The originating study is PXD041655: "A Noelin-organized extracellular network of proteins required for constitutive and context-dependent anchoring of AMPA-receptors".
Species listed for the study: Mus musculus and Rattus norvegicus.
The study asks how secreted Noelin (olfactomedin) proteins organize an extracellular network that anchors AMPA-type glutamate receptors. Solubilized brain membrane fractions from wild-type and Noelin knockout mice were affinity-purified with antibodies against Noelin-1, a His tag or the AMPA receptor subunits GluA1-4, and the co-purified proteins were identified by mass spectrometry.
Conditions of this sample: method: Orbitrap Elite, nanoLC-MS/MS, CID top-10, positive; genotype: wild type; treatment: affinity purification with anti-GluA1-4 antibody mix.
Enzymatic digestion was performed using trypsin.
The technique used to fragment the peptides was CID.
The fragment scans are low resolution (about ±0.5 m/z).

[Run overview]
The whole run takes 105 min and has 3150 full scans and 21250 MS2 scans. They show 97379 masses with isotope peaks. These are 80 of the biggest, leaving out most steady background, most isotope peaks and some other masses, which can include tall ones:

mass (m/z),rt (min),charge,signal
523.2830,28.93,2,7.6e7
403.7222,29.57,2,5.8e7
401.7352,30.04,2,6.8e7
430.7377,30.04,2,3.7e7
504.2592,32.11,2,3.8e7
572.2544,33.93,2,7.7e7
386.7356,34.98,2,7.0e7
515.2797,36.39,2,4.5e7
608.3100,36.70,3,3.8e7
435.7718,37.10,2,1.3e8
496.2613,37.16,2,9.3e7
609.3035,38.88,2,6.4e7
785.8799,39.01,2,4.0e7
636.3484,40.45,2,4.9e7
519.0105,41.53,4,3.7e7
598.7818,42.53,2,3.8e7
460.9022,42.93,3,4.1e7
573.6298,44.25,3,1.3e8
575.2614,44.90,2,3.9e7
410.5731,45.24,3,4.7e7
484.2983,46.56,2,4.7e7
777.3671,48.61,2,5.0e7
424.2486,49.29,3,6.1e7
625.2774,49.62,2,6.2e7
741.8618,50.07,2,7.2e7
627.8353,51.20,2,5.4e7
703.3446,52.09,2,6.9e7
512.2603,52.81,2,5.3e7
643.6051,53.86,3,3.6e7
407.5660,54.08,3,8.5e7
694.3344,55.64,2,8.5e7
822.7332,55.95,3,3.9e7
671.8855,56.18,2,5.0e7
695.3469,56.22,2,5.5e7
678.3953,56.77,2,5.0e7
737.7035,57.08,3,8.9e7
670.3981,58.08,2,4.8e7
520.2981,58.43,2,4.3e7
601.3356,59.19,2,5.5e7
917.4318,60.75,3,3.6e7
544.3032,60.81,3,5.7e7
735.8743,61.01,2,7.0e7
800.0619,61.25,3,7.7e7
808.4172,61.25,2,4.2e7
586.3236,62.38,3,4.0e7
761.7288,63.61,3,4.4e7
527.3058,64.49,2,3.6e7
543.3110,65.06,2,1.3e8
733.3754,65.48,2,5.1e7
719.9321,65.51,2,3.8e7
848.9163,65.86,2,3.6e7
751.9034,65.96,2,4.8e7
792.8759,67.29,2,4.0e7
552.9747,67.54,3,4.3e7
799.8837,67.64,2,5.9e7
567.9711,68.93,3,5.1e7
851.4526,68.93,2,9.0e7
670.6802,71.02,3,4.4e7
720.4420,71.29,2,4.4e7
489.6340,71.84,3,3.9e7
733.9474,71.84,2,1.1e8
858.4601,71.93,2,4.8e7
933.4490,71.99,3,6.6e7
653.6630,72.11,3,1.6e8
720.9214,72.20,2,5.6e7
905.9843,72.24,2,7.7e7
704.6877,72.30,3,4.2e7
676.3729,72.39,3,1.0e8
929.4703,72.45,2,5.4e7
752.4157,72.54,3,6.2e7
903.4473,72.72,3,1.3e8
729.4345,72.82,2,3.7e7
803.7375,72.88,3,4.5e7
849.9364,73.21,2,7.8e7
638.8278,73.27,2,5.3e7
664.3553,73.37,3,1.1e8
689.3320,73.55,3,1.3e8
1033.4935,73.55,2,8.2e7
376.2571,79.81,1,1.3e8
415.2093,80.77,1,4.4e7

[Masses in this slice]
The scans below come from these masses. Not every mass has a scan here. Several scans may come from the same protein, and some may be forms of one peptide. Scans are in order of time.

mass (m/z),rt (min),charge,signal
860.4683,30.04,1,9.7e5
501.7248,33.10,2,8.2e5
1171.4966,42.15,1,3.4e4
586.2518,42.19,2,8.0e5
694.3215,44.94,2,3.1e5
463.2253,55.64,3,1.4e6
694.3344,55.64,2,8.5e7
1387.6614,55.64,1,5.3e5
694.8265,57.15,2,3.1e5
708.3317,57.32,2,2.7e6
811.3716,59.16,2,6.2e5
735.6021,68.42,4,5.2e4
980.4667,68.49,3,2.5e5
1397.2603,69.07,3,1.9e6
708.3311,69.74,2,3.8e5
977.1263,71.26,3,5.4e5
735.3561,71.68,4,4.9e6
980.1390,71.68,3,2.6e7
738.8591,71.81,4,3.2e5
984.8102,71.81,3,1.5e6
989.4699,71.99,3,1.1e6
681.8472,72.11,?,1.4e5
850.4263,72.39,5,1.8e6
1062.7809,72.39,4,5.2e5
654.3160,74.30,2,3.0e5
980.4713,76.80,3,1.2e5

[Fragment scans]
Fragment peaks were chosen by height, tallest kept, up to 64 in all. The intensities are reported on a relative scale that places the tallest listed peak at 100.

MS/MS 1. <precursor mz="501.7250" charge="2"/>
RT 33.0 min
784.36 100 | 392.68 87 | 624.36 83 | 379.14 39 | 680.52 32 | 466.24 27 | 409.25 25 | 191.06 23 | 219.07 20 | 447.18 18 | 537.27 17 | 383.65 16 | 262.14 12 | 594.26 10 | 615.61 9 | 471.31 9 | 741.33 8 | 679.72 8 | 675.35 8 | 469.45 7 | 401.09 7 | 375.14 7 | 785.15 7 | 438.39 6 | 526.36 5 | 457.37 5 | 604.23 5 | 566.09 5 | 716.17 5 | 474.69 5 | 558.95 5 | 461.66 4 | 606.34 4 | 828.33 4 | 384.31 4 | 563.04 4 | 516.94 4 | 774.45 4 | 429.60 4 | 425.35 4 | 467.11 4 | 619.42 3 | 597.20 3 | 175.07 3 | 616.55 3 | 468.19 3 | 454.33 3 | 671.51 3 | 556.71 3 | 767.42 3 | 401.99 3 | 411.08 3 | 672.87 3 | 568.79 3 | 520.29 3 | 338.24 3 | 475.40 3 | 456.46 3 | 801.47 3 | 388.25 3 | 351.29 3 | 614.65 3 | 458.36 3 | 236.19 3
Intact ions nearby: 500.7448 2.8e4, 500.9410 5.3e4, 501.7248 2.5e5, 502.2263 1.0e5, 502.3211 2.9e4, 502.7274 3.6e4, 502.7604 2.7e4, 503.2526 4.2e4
Ranked matches:
#1 AFC[+57.0215]SQFSR (prob. 99%)
Protein: Glutamate receptor 2 (Gria2, P23819) (or a close relative)
Assignments:
175.07: y1
191.06: a2
219.07: b2
262.14: y2
379.14: b3
383.65: y6-H2O^2
392.68: y6^2
409.25: y3
466.24: b4
467.11: b4+i
520.29: y4-NH3
537.27: y4
594.26: b5
606.34: y5-H2O
624.36: y5
741.33: b6
784.36: y6
828.33: b7

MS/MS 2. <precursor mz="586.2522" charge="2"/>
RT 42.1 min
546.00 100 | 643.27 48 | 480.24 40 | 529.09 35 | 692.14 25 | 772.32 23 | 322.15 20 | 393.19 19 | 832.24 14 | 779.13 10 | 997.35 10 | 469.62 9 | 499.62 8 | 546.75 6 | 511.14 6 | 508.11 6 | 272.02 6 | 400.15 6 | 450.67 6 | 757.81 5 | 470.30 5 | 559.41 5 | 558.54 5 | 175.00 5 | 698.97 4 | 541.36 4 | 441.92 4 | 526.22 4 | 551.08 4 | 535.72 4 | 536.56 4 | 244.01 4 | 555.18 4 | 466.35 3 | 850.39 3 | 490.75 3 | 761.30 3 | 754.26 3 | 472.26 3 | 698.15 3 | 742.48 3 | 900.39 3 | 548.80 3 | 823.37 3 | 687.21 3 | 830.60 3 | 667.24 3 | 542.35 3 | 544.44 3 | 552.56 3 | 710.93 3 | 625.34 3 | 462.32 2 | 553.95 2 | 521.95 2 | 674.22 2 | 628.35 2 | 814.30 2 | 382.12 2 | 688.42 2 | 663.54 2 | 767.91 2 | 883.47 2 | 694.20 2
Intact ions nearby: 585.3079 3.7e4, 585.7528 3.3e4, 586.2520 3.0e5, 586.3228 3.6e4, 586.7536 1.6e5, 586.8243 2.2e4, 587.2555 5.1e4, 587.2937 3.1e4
Ranked matches:
#1 [+27.9949]-GADQEYSAFR (prob. 90%)
Protein: Glutamate receptor 2 (Gria2, P23819)
Assignments:
175.00: y1
244.01: a3
272.02: b3
322.15: y2
382.12: b4-H2O
393.19: y3
400.15: b4
480.24: y4
511.14: b5-H2O
529.09: b5
625.34: y5-H2O
643.27: y5
674.22: b6-H2O
692.14: b6
754.26: y6-H2O
761.30: b7-H2O
772.32: y6
779.13: b7
832.24: b8-H2O
850.39: b8
900.39: y7
997.35: b9

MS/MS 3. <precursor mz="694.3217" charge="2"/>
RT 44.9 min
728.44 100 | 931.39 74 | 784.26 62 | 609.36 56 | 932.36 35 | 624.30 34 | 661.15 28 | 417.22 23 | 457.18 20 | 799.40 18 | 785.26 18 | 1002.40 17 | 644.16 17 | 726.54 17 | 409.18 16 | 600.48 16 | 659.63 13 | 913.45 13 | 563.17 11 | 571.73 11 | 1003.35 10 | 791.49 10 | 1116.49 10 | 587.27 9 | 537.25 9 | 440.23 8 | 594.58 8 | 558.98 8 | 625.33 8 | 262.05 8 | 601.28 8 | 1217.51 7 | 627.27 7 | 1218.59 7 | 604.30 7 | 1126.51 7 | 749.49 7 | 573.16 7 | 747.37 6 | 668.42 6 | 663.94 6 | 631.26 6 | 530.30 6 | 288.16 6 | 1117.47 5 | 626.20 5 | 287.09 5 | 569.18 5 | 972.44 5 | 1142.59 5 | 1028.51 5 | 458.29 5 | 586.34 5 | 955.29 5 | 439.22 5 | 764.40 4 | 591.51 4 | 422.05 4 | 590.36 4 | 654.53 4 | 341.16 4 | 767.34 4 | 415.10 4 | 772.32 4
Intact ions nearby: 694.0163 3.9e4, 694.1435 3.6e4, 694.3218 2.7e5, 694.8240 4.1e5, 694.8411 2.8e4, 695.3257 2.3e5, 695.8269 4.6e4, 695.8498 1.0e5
Compared with scan 1, this peptide measures about 385.19 Da heavier. Shared peaks include that scan's y2, y3, y4, y5 and y6. Moved by the same mass: scan 1's b2 to 604.30 (b6 here), b3 to 764.40 (b7 here), b6 to 1126.51 (b10 here).
Ranked matches:
#1 AVTNAFC[+57.0215]SQFSR (prob. 99%)
Protein: Glutamate receptor 2 (Gria2, P23819)
Assignments:
262.05: y2
409.18: y3
439.22: b5-H2O
440.23: b5-NH3
457.18: b5
458.29: b5+i
537.25: y4
558.98: y9^2
586.34: b6-H2O
587.27: b6-NH3
600.48: y10-H2O^2
604.30: b6
609.36: y10^2
624.30: y5
625.33: y5+i
747.37: b7-NH3
764.40: b7
767.34: y6-NH3
784.26: y6
785.26: y6+i
913.45: y7-H2O
931.39: y7
932.36: y7+i
1002.40: y8
1003.35: y8+i
1116.49: y9
1117.47: y9+i
1126.51: b10
1217.51: y10
1218.59: y10+i

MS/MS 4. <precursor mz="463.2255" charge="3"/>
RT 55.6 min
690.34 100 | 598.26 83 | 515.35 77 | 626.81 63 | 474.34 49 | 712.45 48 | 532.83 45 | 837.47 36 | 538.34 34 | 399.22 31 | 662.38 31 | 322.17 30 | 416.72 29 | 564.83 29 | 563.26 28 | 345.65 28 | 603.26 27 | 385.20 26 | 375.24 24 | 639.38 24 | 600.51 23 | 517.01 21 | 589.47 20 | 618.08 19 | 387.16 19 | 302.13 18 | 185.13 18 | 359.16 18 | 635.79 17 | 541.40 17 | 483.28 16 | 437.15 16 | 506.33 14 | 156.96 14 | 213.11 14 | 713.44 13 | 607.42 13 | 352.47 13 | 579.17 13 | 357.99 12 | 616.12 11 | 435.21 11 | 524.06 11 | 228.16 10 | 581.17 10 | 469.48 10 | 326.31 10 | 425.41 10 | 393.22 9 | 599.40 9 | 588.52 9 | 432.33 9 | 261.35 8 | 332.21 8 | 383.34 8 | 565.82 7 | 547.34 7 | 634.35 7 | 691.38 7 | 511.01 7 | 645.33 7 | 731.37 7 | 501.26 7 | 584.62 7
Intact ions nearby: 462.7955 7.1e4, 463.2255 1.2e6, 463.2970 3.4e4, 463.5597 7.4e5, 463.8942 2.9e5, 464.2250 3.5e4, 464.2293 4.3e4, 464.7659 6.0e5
Ranked matches:
#1 VGMVQFSTSEFR (prob. 99%)
Protein: Glutamate receptor 2 (Gria2, P23819)
Assignments:
322.17: y2
375.24: b7^2
387.16: b4
416.72: b8-H2O^2
469.48: b9^2
501.26: y8^2
515.35: b5
538.34: y4
598.26: b11-H2O^2
607.42: b11^2 or y10-H2O^2
639.38: y5
662.38: b6
731.37: b7-H2O

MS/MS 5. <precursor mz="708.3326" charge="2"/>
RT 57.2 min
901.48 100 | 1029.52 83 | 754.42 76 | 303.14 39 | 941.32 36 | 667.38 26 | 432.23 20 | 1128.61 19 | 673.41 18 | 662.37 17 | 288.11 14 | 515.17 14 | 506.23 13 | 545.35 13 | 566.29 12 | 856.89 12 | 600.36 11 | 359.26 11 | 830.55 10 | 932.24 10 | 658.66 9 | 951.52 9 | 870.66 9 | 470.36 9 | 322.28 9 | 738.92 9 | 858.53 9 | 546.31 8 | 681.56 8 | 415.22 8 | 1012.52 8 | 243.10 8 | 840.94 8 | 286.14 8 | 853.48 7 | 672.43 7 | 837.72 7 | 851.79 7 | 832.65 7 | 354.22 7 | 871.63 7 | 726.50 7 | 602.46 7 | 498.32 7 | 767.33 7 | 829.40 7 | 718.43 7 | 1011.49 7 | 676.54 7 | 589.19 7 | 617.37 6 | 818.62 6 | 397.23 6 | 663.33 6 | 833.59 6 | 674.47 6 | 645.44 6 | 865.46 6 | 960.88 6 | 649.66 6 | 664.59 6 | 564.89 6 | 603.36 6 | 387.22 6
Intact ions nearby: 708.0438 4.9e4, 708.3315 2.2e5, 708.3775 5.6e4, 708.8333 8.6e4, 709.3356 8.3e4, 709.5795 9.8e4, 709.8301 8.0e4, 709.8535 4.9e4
Relative to scan 4, the neutral mass is about 28.00 Da heavier. Recurring here: scan 4's b4, b6 and y2. Shifted by that mass: scan 4's y4 to 566.29, y5 to 667.38.
Ranked matches:
#1 VGMVQFSTS[+27.9949]EFR (prob. 85%)
#2 something unlisted (prob. 15%)
Protein: Glutamate receptor 2 (Gria2, P23819)
Assignments:
288.11: b3
322.28: y2
359.26: a4
387.22: b4
498.32: b5-NH3
515.17: y8^2 or b5
564.89: y9^2
566.29: y4
645.44: b6-NH3
662.37: b6
663.33: b6+i
667.38: y5
754.42: y6
901.48: y7
1011.49: y8-H2O
1012.52: y8-NH3
1029.52: y8
1128.61: y9

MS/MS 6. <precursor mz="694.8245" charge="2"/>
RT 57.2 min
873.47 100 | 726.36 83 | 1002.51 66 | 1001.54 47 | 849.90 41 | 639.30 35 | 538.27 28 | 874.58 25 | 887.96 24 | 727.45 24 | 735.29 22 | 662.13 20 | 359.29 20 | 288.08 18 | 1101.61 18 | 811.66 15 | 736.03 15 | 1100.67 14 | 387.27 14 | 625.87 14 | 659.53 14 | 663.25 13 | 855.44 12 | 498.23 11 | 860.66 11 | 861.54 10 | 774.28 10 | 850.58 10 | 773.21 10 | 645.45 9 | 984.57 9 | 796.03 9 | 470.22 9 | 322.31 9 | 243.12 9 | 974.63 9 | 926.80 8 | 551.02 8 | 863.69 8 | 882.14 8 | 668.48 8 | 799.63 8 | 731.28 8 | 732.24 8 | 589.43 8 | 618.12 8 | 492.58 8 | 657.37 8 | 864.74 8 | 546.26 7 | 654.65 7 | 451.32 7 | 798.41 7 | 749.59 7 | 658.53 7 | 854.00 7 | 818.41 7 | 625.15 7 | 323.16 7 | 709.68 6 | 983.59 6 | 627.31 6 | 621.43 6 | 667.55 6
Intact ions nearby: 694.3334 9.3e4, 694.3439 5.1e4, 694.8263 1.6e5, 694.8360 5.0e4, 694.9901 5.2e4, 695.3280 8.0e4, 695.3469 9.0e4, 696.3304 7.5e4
Against scan 4, the neutral mass is about 0.98 Da heavier. Recurring here: that scan's b4, y2, y4 and y5.
Ranked matches:
#1 VGMVQ[+0.9840]FSTSEFR (prob. 65%)
#2 VGMVQFSTSEFR via the M+1 peak (prob. 30%)
Protein: Glutamate receptor 2 (Gria2, P23819)
Assignments (best match):
288.08: b3
322.31: y2
359.29: a4
387.27: b4
451.32: y3
498.23: b5-H2O
538.27: y4
621.43: y5-H2O
639.30: y5
645.45: y11^2 or b6-H2O
726.36: y6
727.45: y6+i
855.44: y7-H2O
873.47: y7
874.58: y7+i
1002.51: y8
1101.61: y9

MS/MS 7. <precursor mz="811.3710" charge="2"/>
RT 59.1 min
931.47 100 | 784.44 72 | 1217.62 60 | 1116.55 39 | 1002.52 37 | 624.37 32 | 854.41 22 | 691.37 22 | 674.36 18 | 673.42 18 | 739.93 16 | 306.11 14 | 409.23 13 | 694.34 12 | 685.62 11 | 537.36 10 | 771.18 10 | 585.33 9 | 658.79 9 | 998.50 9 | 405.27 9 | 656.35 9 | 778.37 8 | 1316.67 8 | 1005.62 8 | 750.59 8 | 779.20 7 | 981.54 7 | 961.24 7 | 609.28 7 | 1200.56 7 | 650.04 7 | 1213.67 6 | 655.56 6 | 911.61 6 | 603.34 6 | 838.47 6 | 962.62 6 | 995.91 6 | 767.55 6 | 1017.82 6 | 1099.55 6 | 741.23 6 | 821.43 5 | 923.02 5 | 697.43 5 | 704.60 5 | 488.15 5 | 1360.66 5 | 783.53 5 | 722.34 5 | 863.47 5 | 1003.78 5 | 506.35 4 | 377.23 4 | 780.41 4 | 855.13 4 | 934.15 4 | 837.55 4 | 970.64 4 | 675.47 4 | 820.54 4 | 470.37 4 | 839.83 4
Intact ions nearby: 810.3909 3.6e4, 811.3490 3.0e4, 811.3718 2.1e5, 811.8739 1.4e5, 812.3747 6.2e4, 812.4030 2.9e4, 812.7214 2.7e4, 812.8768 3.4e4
Against scan 3, the neutral mass is about 234.10 Da heavier. Recurring here: scan 3's y4, y5, y6, y7, y8, y9, y10 and y10^2. Shifted by that mass: that scan's b5 to 691.37 (b7 here), b6 to 838.47 (b8 here), b7 to 998.50 (b9 here), b10 to 1360.66 (b12 here).
Ranked matches:
#1 SFAVTNAFC[+57.0215]SQFSR (prob. 99%)
Protein: Glutamate receptor 2 (Gria2, P23819)
Assignments:
306.11: b3
377.23: a4
405.27: b4
409.23: y3
506.35: b5
537.36: y4
603.34: b6-NH3
609.28: y10^2
624.37: y5
658.79: y11^2
673.42: b7-H2O
674.36: b7-NH3
675.47: b7-NH3+i
685.62: y12-H2O^2
691.37: b7
694.34: y12^2
784.44: y6
820.54: b8-H2O
821.43: b8-NH3
838.47: b8
931.47: y7
981.54: b9-NH3
998.50: b9
1002.52: y8
1099.55: y9-NH3
1116.55: y9
1200.56: y10-NH3
1213.67: b11
1217.62: y10
1316.67: y11
1360.66: b12

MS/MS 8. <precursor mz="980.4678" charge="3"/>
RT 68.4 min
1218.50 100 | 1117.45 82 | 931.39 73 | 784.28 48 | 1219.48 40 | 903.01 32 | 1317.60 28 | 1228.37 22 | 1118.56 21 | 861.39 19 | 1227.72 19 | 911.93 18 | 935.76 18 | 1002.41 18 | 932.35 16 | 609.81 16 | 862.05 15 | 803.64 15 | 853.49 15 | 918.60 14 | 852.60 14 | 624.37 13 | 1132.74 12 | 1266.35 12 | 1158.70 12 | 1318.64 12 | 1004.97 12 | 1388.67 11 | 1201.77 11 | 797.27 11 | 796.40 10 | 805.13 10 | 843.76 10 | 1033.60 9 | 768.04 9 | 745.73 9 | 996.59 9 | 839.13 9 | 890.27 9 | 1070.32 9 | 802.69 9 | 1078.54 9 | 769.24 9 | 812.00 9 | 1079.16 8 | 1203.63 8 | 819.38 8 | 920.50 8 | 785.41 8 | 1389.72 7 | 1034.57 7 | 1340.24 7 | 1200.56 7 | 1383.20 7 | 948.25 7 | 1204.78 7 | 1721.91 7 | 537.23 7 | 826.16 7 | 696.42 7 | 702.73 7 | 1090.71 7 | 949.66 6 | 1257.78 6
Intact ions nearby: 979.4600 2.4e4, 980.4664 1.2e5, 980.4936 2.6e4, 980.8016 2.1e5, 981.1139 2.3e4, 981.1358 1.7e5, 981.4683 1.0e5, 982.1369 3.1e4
Against scan 7, this peptide measures about 1317.65 Da heavier. Recurring here: that scan's y4, y5, y6, y7 and y8.
Ranked matches:
#1 LTPHIDNLEVANSFAVTN[+0.9840]AFC[+57.0215]SQFSR (prob. 99%)
Protein: Glutamate receptor 2 (Gria2, P23819)
Assignments:
537.23: y4
609.81: y10^2
624.37: y5
702.73: b13^2
784.28: y6
785.41: y6+i
812.00: y14^2 or b15^2
852.60: b16-H2O^2
861.39: b16^2
903.01: b17-H2O^2
911.93: b17^2
931.39: y7
932.35: y7+i
1002.41: y8
1004.97: b19^2
1033.60: b9
1034.57: b9+i
1078.54: b20^2
1117.45: y9
1118.56: y9+i
1158.70: b21^2
1200.56: y10-H2O
1203.63: b11
1204.78: b11+i
1218.50: y10
1219.48: y10+i
1266.35: b23^2
1317.60: y11
1318.64: y11+i
1383.20: b25^2
1388.67: y12
1389.72: y12+i
1721.91: b16

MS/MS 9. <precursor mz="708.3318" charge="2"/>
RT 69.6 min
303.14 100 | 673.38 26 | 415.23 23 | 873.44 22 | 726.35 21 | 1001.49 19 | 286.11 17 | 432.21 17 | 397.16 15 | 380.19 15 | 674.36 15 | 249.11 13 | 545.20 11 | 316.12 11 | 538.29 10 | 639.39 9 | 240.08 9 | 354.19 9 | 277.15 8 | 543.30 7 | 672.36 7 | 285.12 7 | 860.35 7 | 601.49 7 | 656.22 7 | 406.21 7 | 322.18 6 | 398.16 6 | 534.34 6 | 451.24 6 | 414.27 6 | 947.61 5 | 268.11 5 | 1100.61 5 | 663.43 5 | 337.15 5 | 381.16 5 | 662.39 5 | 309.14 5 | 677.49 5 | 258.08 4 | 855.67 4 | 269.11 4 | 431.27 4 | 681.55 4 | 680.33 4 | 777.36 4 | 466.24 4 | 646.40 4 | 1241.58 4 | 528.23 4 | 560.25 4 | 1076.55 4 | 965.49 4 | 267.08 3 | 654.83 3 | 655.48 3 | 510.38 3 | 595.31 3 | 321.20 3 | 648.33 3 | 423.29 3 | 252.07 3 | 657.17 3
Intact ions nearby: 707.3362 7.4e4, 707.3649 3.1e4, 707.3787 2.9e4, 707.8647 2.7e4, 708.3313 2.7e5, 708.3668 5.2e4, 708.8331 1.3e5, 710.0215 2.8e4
Relative to scan 4, the neutral mass is about 27.99 Da heavier. Shared peaks include that scan's y2, y4 and y5. Shifted by that mass: scan 4's b4 to 415.23, b5 to 543.30.
Ranked matches:
#1 [+27.9949]-VGMVQFSTSEFR (prob. 85%)
#2 something unlisted (prob. 15%)
Protein: Glutamate receptor 2 (Gria2, P23819)
Assignments:
316.12: b3
322.18: y2
397.16: b4-H2O
415.23: b4
451.24: y3
538.29: y4
543.30: b5
639.39: y5
662.39: a6
672.36: b6-H2O
673.38: b6-NH3
674.36: b6-NH3+i
726.35: y6
777.36: b7
860.35: b8-H2O
873.44: y7
965.49: b9
1001.49: y8
1076.55: b10-H2O
1100.61: y9
1241.58: b11

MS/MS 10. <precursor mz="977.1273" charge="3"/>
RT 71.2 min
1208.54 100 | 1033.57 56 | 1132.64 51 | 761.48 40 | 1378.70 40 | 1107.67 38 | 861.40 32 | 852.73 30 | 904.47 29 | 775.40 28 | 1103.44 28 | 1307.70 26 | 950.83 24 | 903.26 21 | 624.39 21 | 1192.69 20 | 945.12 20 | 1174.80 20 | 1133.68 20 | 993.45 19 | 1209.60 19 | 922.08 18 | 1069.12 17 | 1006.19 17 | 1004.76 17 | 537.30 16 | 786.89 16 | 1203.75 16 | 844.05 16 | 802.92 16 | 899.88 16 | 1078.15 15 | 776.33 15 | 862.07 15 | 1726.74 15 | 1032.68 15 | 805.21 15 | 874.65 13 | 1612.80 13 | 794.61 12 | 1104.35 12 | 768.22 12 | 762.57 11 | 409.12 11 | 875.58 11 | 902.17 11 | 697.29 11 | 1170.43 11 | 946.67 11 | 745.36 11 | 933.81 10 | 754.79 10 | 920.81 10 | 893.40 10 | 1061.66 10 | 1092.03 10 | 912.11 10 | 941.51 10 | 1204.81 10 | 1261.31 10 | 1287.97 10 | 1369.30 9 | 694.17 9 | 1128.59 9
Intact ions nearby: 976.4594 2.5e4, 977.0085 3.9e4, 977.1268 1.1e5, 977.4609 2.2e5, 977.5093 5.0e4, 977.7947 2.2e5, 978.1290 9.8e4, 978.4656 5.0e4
Against scan 8, the neutral mass is about 10.02 Da lighter. Shared peaks include that scan's b9, b11, b16^2, b17^2, b20^2, y4 and y5. Moved by the same mass, divided by the ion's charge: that scan's b23^2 to 1261.31, y9 to 1107.67, y10 to 1208.54, y11 to 1307.70, y12 to 1378.70.
Ranked matches:
#1 LTPHIDNLEVANSFAVTNAFC[+47.9847]SQFSR (prob. 90%)
Protein: Glutamate receptor 2 (Gria2, P23819)
Assignments:
409.12: y3
537.30: y4
624.39: y5
775.40: y6
802.92: b15-H2O^2
852.73: b16-H2O^2
861.40: b16^2
899.88: y16^2 or y24-H2O^3
904.47: b8
912.11: b17^2
993.45: y8
1004.76: b19^2 or y18-H2O^2
1033.57: b9
1069.12: b20-H2O^2
1078.15: b20^2
1107.67: y9
1132.64: b10
1133.68: b10+i
1203.75: b11
1204.81: b11+i
1208.54: y10
1209.60: y10+i
1261.31: b23^2
1307.70: y11
1369.30: b25-H2O^2
1378.70: y12
1612.80: y14
1726.74: y15

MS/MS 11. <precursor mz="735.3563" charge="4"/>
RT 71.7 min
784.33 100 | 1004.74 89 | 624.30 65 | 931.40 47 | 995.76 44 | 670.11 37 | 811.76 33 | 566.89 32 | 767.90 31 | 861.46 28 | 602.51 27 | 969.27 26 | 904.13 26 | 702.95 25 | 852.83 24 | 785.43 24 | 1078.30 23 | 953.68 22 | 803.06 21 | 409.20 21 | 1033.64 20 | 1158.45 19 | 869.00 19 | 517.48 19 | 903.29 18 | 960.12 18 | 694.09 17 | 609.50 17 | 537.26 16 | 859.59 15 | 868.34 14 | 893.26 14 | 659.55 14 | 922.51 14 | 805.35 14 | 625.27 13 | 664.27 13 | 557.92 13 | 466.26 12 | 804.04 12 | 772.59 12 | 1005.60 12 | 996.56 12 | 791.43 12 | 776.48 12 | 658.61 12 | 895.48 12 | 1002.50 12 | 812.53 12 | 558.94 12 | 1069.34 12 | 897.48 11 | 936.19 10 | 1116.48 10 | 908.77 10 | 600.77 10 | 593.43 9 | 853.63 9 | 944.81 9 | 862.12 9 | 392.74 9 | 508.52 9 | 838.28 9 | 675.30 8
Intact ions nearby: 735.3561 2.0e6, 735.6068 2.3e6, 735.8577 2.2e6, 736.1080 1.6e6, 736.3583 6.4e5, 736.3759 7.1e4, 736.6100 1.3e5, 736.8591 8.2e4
Against scan 8, the neutral mass is about 0.99 Da lighter. Recurring here: scan 8's b16^2, b19^2, b20^2, y4, y5, y6, y7 and y8.
Ranked matches:
#1 LTPHIDNLEVANSFAVTNAFC[+57.0215]SQFSR (prob. 99%)
Protein: Glutamate receptor 2 (Gria2, P23819)
Assignments:
409.20: y3
517.48: b9^2
537.26: y4
566.89: b10^2
602.51: b11^2
624.30: y5
625.27: y5+i
659.55: b12^2
702.95: b13^2
767.90: y13^2
776.48: b14^2
784.33: y6
785.43: y6+i
791.43: b7
811.76: b15^2 or y14^2
861.46: b16^2
868.34: y15^2
904.13: y16^2
931.40: y7
953.68: y17^2
969.27: b18^2
995.76: b19-H2O^2
1002.50: y8
1004.74: b19^2
1078.30: b20^2
1116.48: y9

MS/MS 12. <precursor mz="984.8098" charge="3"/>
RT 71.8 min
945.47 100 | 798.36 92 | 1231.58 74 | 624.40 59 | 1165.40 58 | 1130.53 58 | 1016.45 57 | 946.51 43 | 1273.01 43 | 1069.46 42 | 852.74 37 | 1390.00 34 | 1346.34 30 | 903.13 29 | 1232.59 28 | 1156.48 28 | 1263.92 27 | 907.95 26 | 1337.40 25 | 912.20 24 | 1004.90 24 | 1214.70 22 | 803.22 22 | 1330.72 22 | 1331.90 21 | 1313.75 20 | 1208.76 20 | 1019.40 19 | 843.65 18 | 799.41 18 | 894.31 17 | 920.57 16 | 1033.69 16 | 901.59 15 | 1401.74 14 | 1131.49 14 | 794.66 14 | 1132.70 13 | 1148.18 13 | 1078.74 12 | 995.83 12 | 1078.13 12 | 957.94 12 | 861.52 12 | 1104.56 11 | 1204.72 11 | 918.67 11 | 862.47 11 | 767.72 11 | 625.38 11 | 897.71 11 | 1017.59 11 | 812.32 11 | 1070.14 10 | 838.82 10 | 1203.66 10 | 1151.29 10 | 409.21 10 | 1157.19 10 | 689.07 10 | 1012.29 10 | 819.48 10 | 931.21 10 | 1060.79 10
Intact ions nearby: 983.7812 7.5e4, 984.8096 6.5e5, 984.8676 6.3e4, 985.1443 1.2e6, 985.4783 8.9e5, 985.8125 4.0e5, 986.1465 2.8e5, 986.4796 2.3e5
Relative to scan 11, the neutral mass is about 14.01 Da heavier. Recurring here: scan 11's b16^2, b20^2, y3 and y5. Shifted by that mass: scan 11's y6 to 798.36, y7 to 945.47, y8 to 1016.45, y9 to 1130.53.
Ranked matches:
#1 LTPHIDNLEVANSFAVTNAFC[+71.0371]SQFSR (prob. 90%)
Protein: Glutamate receptor 2 (Gria2, P23819)
Assignments:
409.21: y3
624.40: y5
625.38: y5+i
798.36: y6
799.41: y6+i
861.52: b16^2
903.13: b17-H2O^2
912.20: b17^2
945.47: y7
946.51: y7+i
1016.45: y8
1017.59: y8+i
1033.69: b9
1078.13: b20^2
1130.53: y9
1131.49: y9+i
1165.40: b21^2
1203.66: b11
1208.76: b22^2
1231.58: y10
1232.59: y10+i
1273.01: b23^2
1330.72: y11
1331.90: y11+i
1337.40: b24-H2O^2
1346.34: b24^2
1390.00: b25^2
1401.74: y12

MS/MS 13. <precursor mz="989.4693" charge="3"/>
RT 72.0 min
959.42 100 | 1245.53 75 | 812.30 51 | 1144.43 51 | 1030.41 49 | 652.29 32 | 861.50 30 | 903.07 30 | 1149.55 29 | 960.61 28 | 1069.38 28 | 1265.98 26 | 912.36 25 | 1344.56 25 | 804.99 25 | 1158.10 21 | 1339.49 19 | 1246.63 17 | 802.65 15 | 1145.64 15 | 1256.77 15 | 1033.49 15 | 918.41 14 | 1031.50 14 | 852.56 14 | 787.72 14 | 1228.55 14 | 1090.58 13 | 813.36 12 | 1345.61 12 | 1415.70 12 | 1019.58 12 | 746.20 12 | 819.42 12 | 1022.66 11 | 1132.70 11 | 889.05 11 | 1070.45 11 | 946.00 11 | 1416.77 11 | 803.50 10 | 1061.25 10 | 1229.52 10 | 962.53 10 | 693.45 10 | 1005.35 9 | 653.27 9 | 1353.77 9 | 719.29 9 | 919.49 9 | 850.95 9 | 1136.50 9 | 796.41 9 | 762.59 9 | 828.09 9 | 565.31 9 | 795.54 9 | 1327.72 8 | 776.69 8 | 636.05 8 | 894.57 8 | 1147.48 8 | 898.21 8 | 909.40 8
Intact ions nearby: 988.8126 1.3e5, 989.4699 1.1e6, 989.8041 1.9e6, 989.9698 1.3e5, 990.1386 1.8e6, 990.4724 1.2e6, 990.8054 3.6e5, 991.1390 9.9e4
Relative to scan 11, the neutral mass is about 27.99 Da heavier. Recurring here: that scan's b14^2 and b16^2. Shifted by that mass: scan 11's y4 to 565.31, y5 to 652.29, y6 to 812.30, y7 to 959.42, y8 to 1030.41.
Ranked matches:
#1 LTPHIDNLEVANSFAVTNAFC[+57.0215]SQFS[+27.9949]R (prob. 75%)
#2 LTPHIDNLEVANSFAVTNAFC[+57.0215]S[+27.9949]QFSR (prob. 10%)
#3 something unlisted (prob. 15%)
Protein: Glutamate receptor 2 (Gria2, P23819)
Assignments (best match):
565.31: y4
652.29: y5
653.27: y5+i
776.69: b14^2
812.30: y6
813.36: y6+i
852.56: b16-H2O^2
861.50: b16^2
903.07: b17-H2O^2
918.41: y16^2 or y24^3
959.42: y7
960.61: y7+i
1030.41: y8
1031.50: y8+i
1033.49: b9
1144.43: y9
1158.10: b21^2
1245.53: y10
1246.63: y10+i
1344.56: y11
1345.61: y11+i
1415.70: y12
1416.77: y12+i

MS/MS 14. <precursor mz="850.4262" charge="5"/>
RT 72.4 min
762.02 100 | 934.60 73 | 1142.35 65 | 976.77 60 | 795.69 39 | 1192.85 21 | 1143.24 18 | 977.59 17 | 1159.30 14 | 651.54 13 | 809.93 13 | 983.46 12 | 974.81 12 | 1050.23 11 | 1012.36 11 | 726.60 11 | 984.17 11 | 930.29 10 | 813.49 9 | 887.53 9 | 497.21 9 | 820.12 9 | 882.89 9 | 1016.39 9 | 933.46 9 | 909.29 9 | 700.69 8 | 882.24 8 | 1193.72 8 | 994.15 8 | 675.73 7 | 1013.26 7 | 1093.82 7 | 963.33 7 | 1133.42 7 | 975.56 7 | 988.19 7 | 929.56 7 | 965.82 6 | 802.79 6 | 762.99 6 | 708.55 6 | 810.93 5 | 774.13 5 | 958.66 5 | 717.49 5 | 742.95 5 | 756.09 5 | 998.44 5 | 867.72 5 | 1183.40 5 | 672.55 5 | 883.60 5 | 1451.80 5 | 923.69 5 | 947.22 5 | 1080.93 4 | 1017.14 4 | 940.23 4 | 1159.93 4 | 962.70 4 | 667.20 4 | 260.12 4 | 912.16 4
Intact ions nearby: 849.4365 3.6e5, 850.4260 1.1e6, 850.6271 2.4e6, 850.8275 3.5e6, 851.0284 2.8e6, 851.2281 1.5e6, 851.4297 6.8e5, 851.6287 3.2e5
Ranked matches:
#1 SVNTITSFC[+57.0215]GTLHVSFITPSFPTDGTHPFVIQMRPDLK (prob. 90%)
Protein: Glutamate receptor 2 (Gria2, P23819)
Assignments:
260.12: y2
497.21: b5-H2O
672.55: y11^2
762.02: y20^3
795.69: y21^3
820.12: y14^2
882.24: y23^3
887.53: y7
933.46: b17^2
976.77: y17^2
983.46: b18^2 or y8-NH3
1050.23: y18^2
1093.82: y19^2
1142.35: y20^2
1192.85: y21^2

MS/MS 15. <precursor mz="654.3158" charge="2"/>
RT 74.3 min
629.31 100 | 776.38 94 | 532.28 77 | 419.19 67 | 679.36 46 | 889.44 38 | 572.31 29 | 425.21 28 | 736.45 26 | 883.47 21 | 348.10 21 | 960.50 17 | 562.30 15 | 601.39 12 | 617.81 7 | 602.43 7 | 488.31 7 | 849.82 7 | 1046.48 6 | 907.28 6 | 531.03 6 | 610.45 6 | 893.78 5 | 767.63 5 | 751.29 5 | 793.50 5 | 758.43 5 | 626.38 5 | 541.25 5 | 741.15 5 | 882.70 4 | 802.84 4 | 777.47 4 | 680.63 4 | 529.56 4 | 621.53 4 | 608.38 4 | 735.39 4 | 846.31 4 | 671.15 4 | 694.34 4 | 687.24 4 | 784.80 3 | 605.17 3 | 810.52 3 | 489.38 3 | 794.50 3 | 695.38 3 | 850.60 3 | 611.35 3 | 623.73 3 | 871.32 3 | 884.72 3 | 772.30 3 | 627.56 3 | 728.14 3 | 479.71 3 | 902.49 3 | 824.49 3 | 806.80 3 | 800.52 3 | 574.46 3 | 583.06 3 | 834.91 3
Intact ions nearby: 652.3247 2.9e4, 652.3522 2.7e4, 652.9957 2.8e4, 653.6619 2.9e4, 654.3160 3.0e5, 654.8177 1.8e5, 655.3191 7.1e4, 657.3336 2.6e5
Ranked matches:
#1 [+27.9949]-GVYAIFGFYDK (prob. 90%)
Protein: Glutamate receptor 2 (Gria2, P23819)
Assignments:
348.10: b3
419.19: b4
425.21: y3
532.28: b5
562.30: y9^2
572.31: y4
629.31: y5
679.36: b6
736.45: b7
758.43: y6-H2O
776.38: y6
777.47: y6+i
883.47: b8
889.44: y7
960.50: y8
1046.48: b9

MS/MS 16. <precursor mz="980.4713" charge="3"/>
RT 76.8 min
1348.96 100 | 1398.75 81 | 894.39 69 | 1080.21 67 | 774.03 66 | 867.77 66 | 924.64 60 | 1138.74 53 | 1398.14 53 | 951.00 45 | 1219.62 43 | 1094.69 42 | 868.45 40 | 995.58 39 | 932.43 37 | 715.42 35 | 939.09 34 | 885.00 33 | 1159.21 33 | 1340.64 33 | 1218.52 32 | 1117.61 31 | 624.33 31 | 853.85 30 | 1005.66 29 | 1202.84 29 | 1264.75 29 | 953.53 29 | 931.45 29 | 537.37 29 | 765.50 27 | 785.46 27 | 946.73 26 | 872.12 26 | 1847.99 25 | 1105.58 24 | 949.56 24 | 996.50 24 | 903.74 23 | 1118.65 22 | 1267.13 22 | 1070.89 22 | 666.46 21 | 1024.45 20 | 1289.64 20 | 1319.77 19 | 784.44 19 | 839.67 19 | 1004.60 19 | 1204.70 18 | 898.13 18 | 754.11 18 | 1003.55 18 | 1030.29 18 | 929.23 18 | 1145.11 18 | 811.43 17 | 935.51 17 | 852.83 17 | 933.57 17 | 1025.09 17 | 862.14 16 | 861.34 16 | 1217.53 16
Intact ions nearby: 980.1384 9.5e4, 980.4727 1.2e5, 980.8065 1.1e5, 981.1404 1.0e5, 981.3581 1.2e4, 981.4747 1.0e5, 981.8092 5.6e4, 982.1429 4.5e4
Ranked matches:
#1 LTPHIDNLEVANSFAVTNAFC[+57.0215]SQFSR via the M+1 peak (prob. 80%)
#2 something unlisted (prob. 20%)
Protein: Glutamate receptor 2 (Gria2, P23819), if the peptide is right
Assignments:
537.37: y4
624.33: y5
784.44: y6
811.43: y14^2
861.34: b16^2
868.45: y15^2
931.45: y7
953.53: y17^2
995.58: b19-H2O^2
1004.60: b19^2
1217.53: y10
1289.64: a12

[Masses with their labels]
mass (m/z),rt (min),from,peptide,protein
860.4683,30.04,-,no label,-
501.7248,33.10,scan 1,AFC[+57.0215]SQFSR,Gria2 (or a close relative)
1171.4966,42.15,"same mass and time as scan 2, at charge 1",[+27.9949]-GADQEYSAFR,Gria2
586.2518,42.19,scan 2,[+27.9949]-GADQEYSAFR,Gria2
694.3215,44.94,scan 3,AVTNAFC[+57.0215]SQFSR,Gria2
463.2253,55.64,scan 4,VGMVQFSTSEFR,Gria2
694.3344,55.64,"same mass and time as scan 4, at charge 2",VGMVQFSTSEFR,Gria2
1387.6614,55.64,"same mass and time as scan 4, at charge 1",VGMVQFSTSEFR,Gria2
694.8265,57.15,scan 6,VGMVQ[+0.9840]FSTSEFR (uncertain),Gria2
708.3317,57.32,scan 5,VGMVQFSTS[+27.9949]EFR,Gria2
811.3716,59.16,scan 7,SFAVTNAFC[+57.0215]SQFSR,Gria2
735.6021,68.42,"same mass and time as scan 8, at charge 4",LTPHIDNLEVANSFAVTN[+0.9840]AFC[+57.0215]SQFSR,Gria2
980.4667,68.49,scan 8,LTPHIDNLEVANSFAVTN[+0.9840]AFC[+57.0215]SQFSR,Gria2
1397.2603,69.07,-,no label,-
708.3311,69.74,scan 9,[+27.9949]-VGMVQFSTSEFR,Gria2
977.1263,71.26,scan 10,LTPHIDNLEVANSFAVTNAFC[+47.9847]SQFSR,Gria2
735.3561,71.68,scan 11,LTPHIDNLEVANSFAVTNAFC[+57.0215]SQFSR,Gria2
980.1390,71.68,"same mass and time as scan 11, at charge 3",LTPHIDNLEVANSFAVTNAFC[+57.0215]SQFSR,Gria2
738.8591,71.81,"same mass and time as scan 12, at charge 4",LTPHIDNLEVANSFAVTNAFC[+71.0371]SQFSR,Gria2
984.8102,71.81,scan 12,LTPHIDNLEVANSFAVTNAFC[+71.0371]SQFSR,Gria2
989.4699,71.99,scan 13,LTPHIDNLEVANSFAVTNAFC[+57.0215]SQFS[+27.9949]R (site uncertain),Gria2
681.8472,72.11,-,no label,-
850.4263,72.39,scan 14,SVNTITSFC[+57.0215]GTLHVSFITPSFPTDGTHPFVIQMRPDLK,Gria2
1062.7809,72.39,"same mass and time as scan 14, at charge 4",SVNTITSFC[+57.0215]GTLHVSFITPSFPTDGTHPFVIQMRPDLK,Gria2
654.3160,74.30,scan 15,[+27.9949]-GVYAIFGFYDK,Gria2
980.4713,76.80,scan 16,LTPHIDNLEVANSFAVTNAFC[+57.0215]SQFSR via the M+1 peak (uncertain),"Gria2, if the peptide is right"

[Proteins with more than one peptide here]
- Scans 1, 2, 3, 4, 5, 6, 7, 8, 9, 10, 11, 12, 13, 14 and 15: 8 peptides of Glutamate receptor 2 (Gria2, P23819). These scans cover residues 36-94 and 96-133 of its 883 residues. 1 of the peptides could also come from a close relative. Scan 16 may belong here too.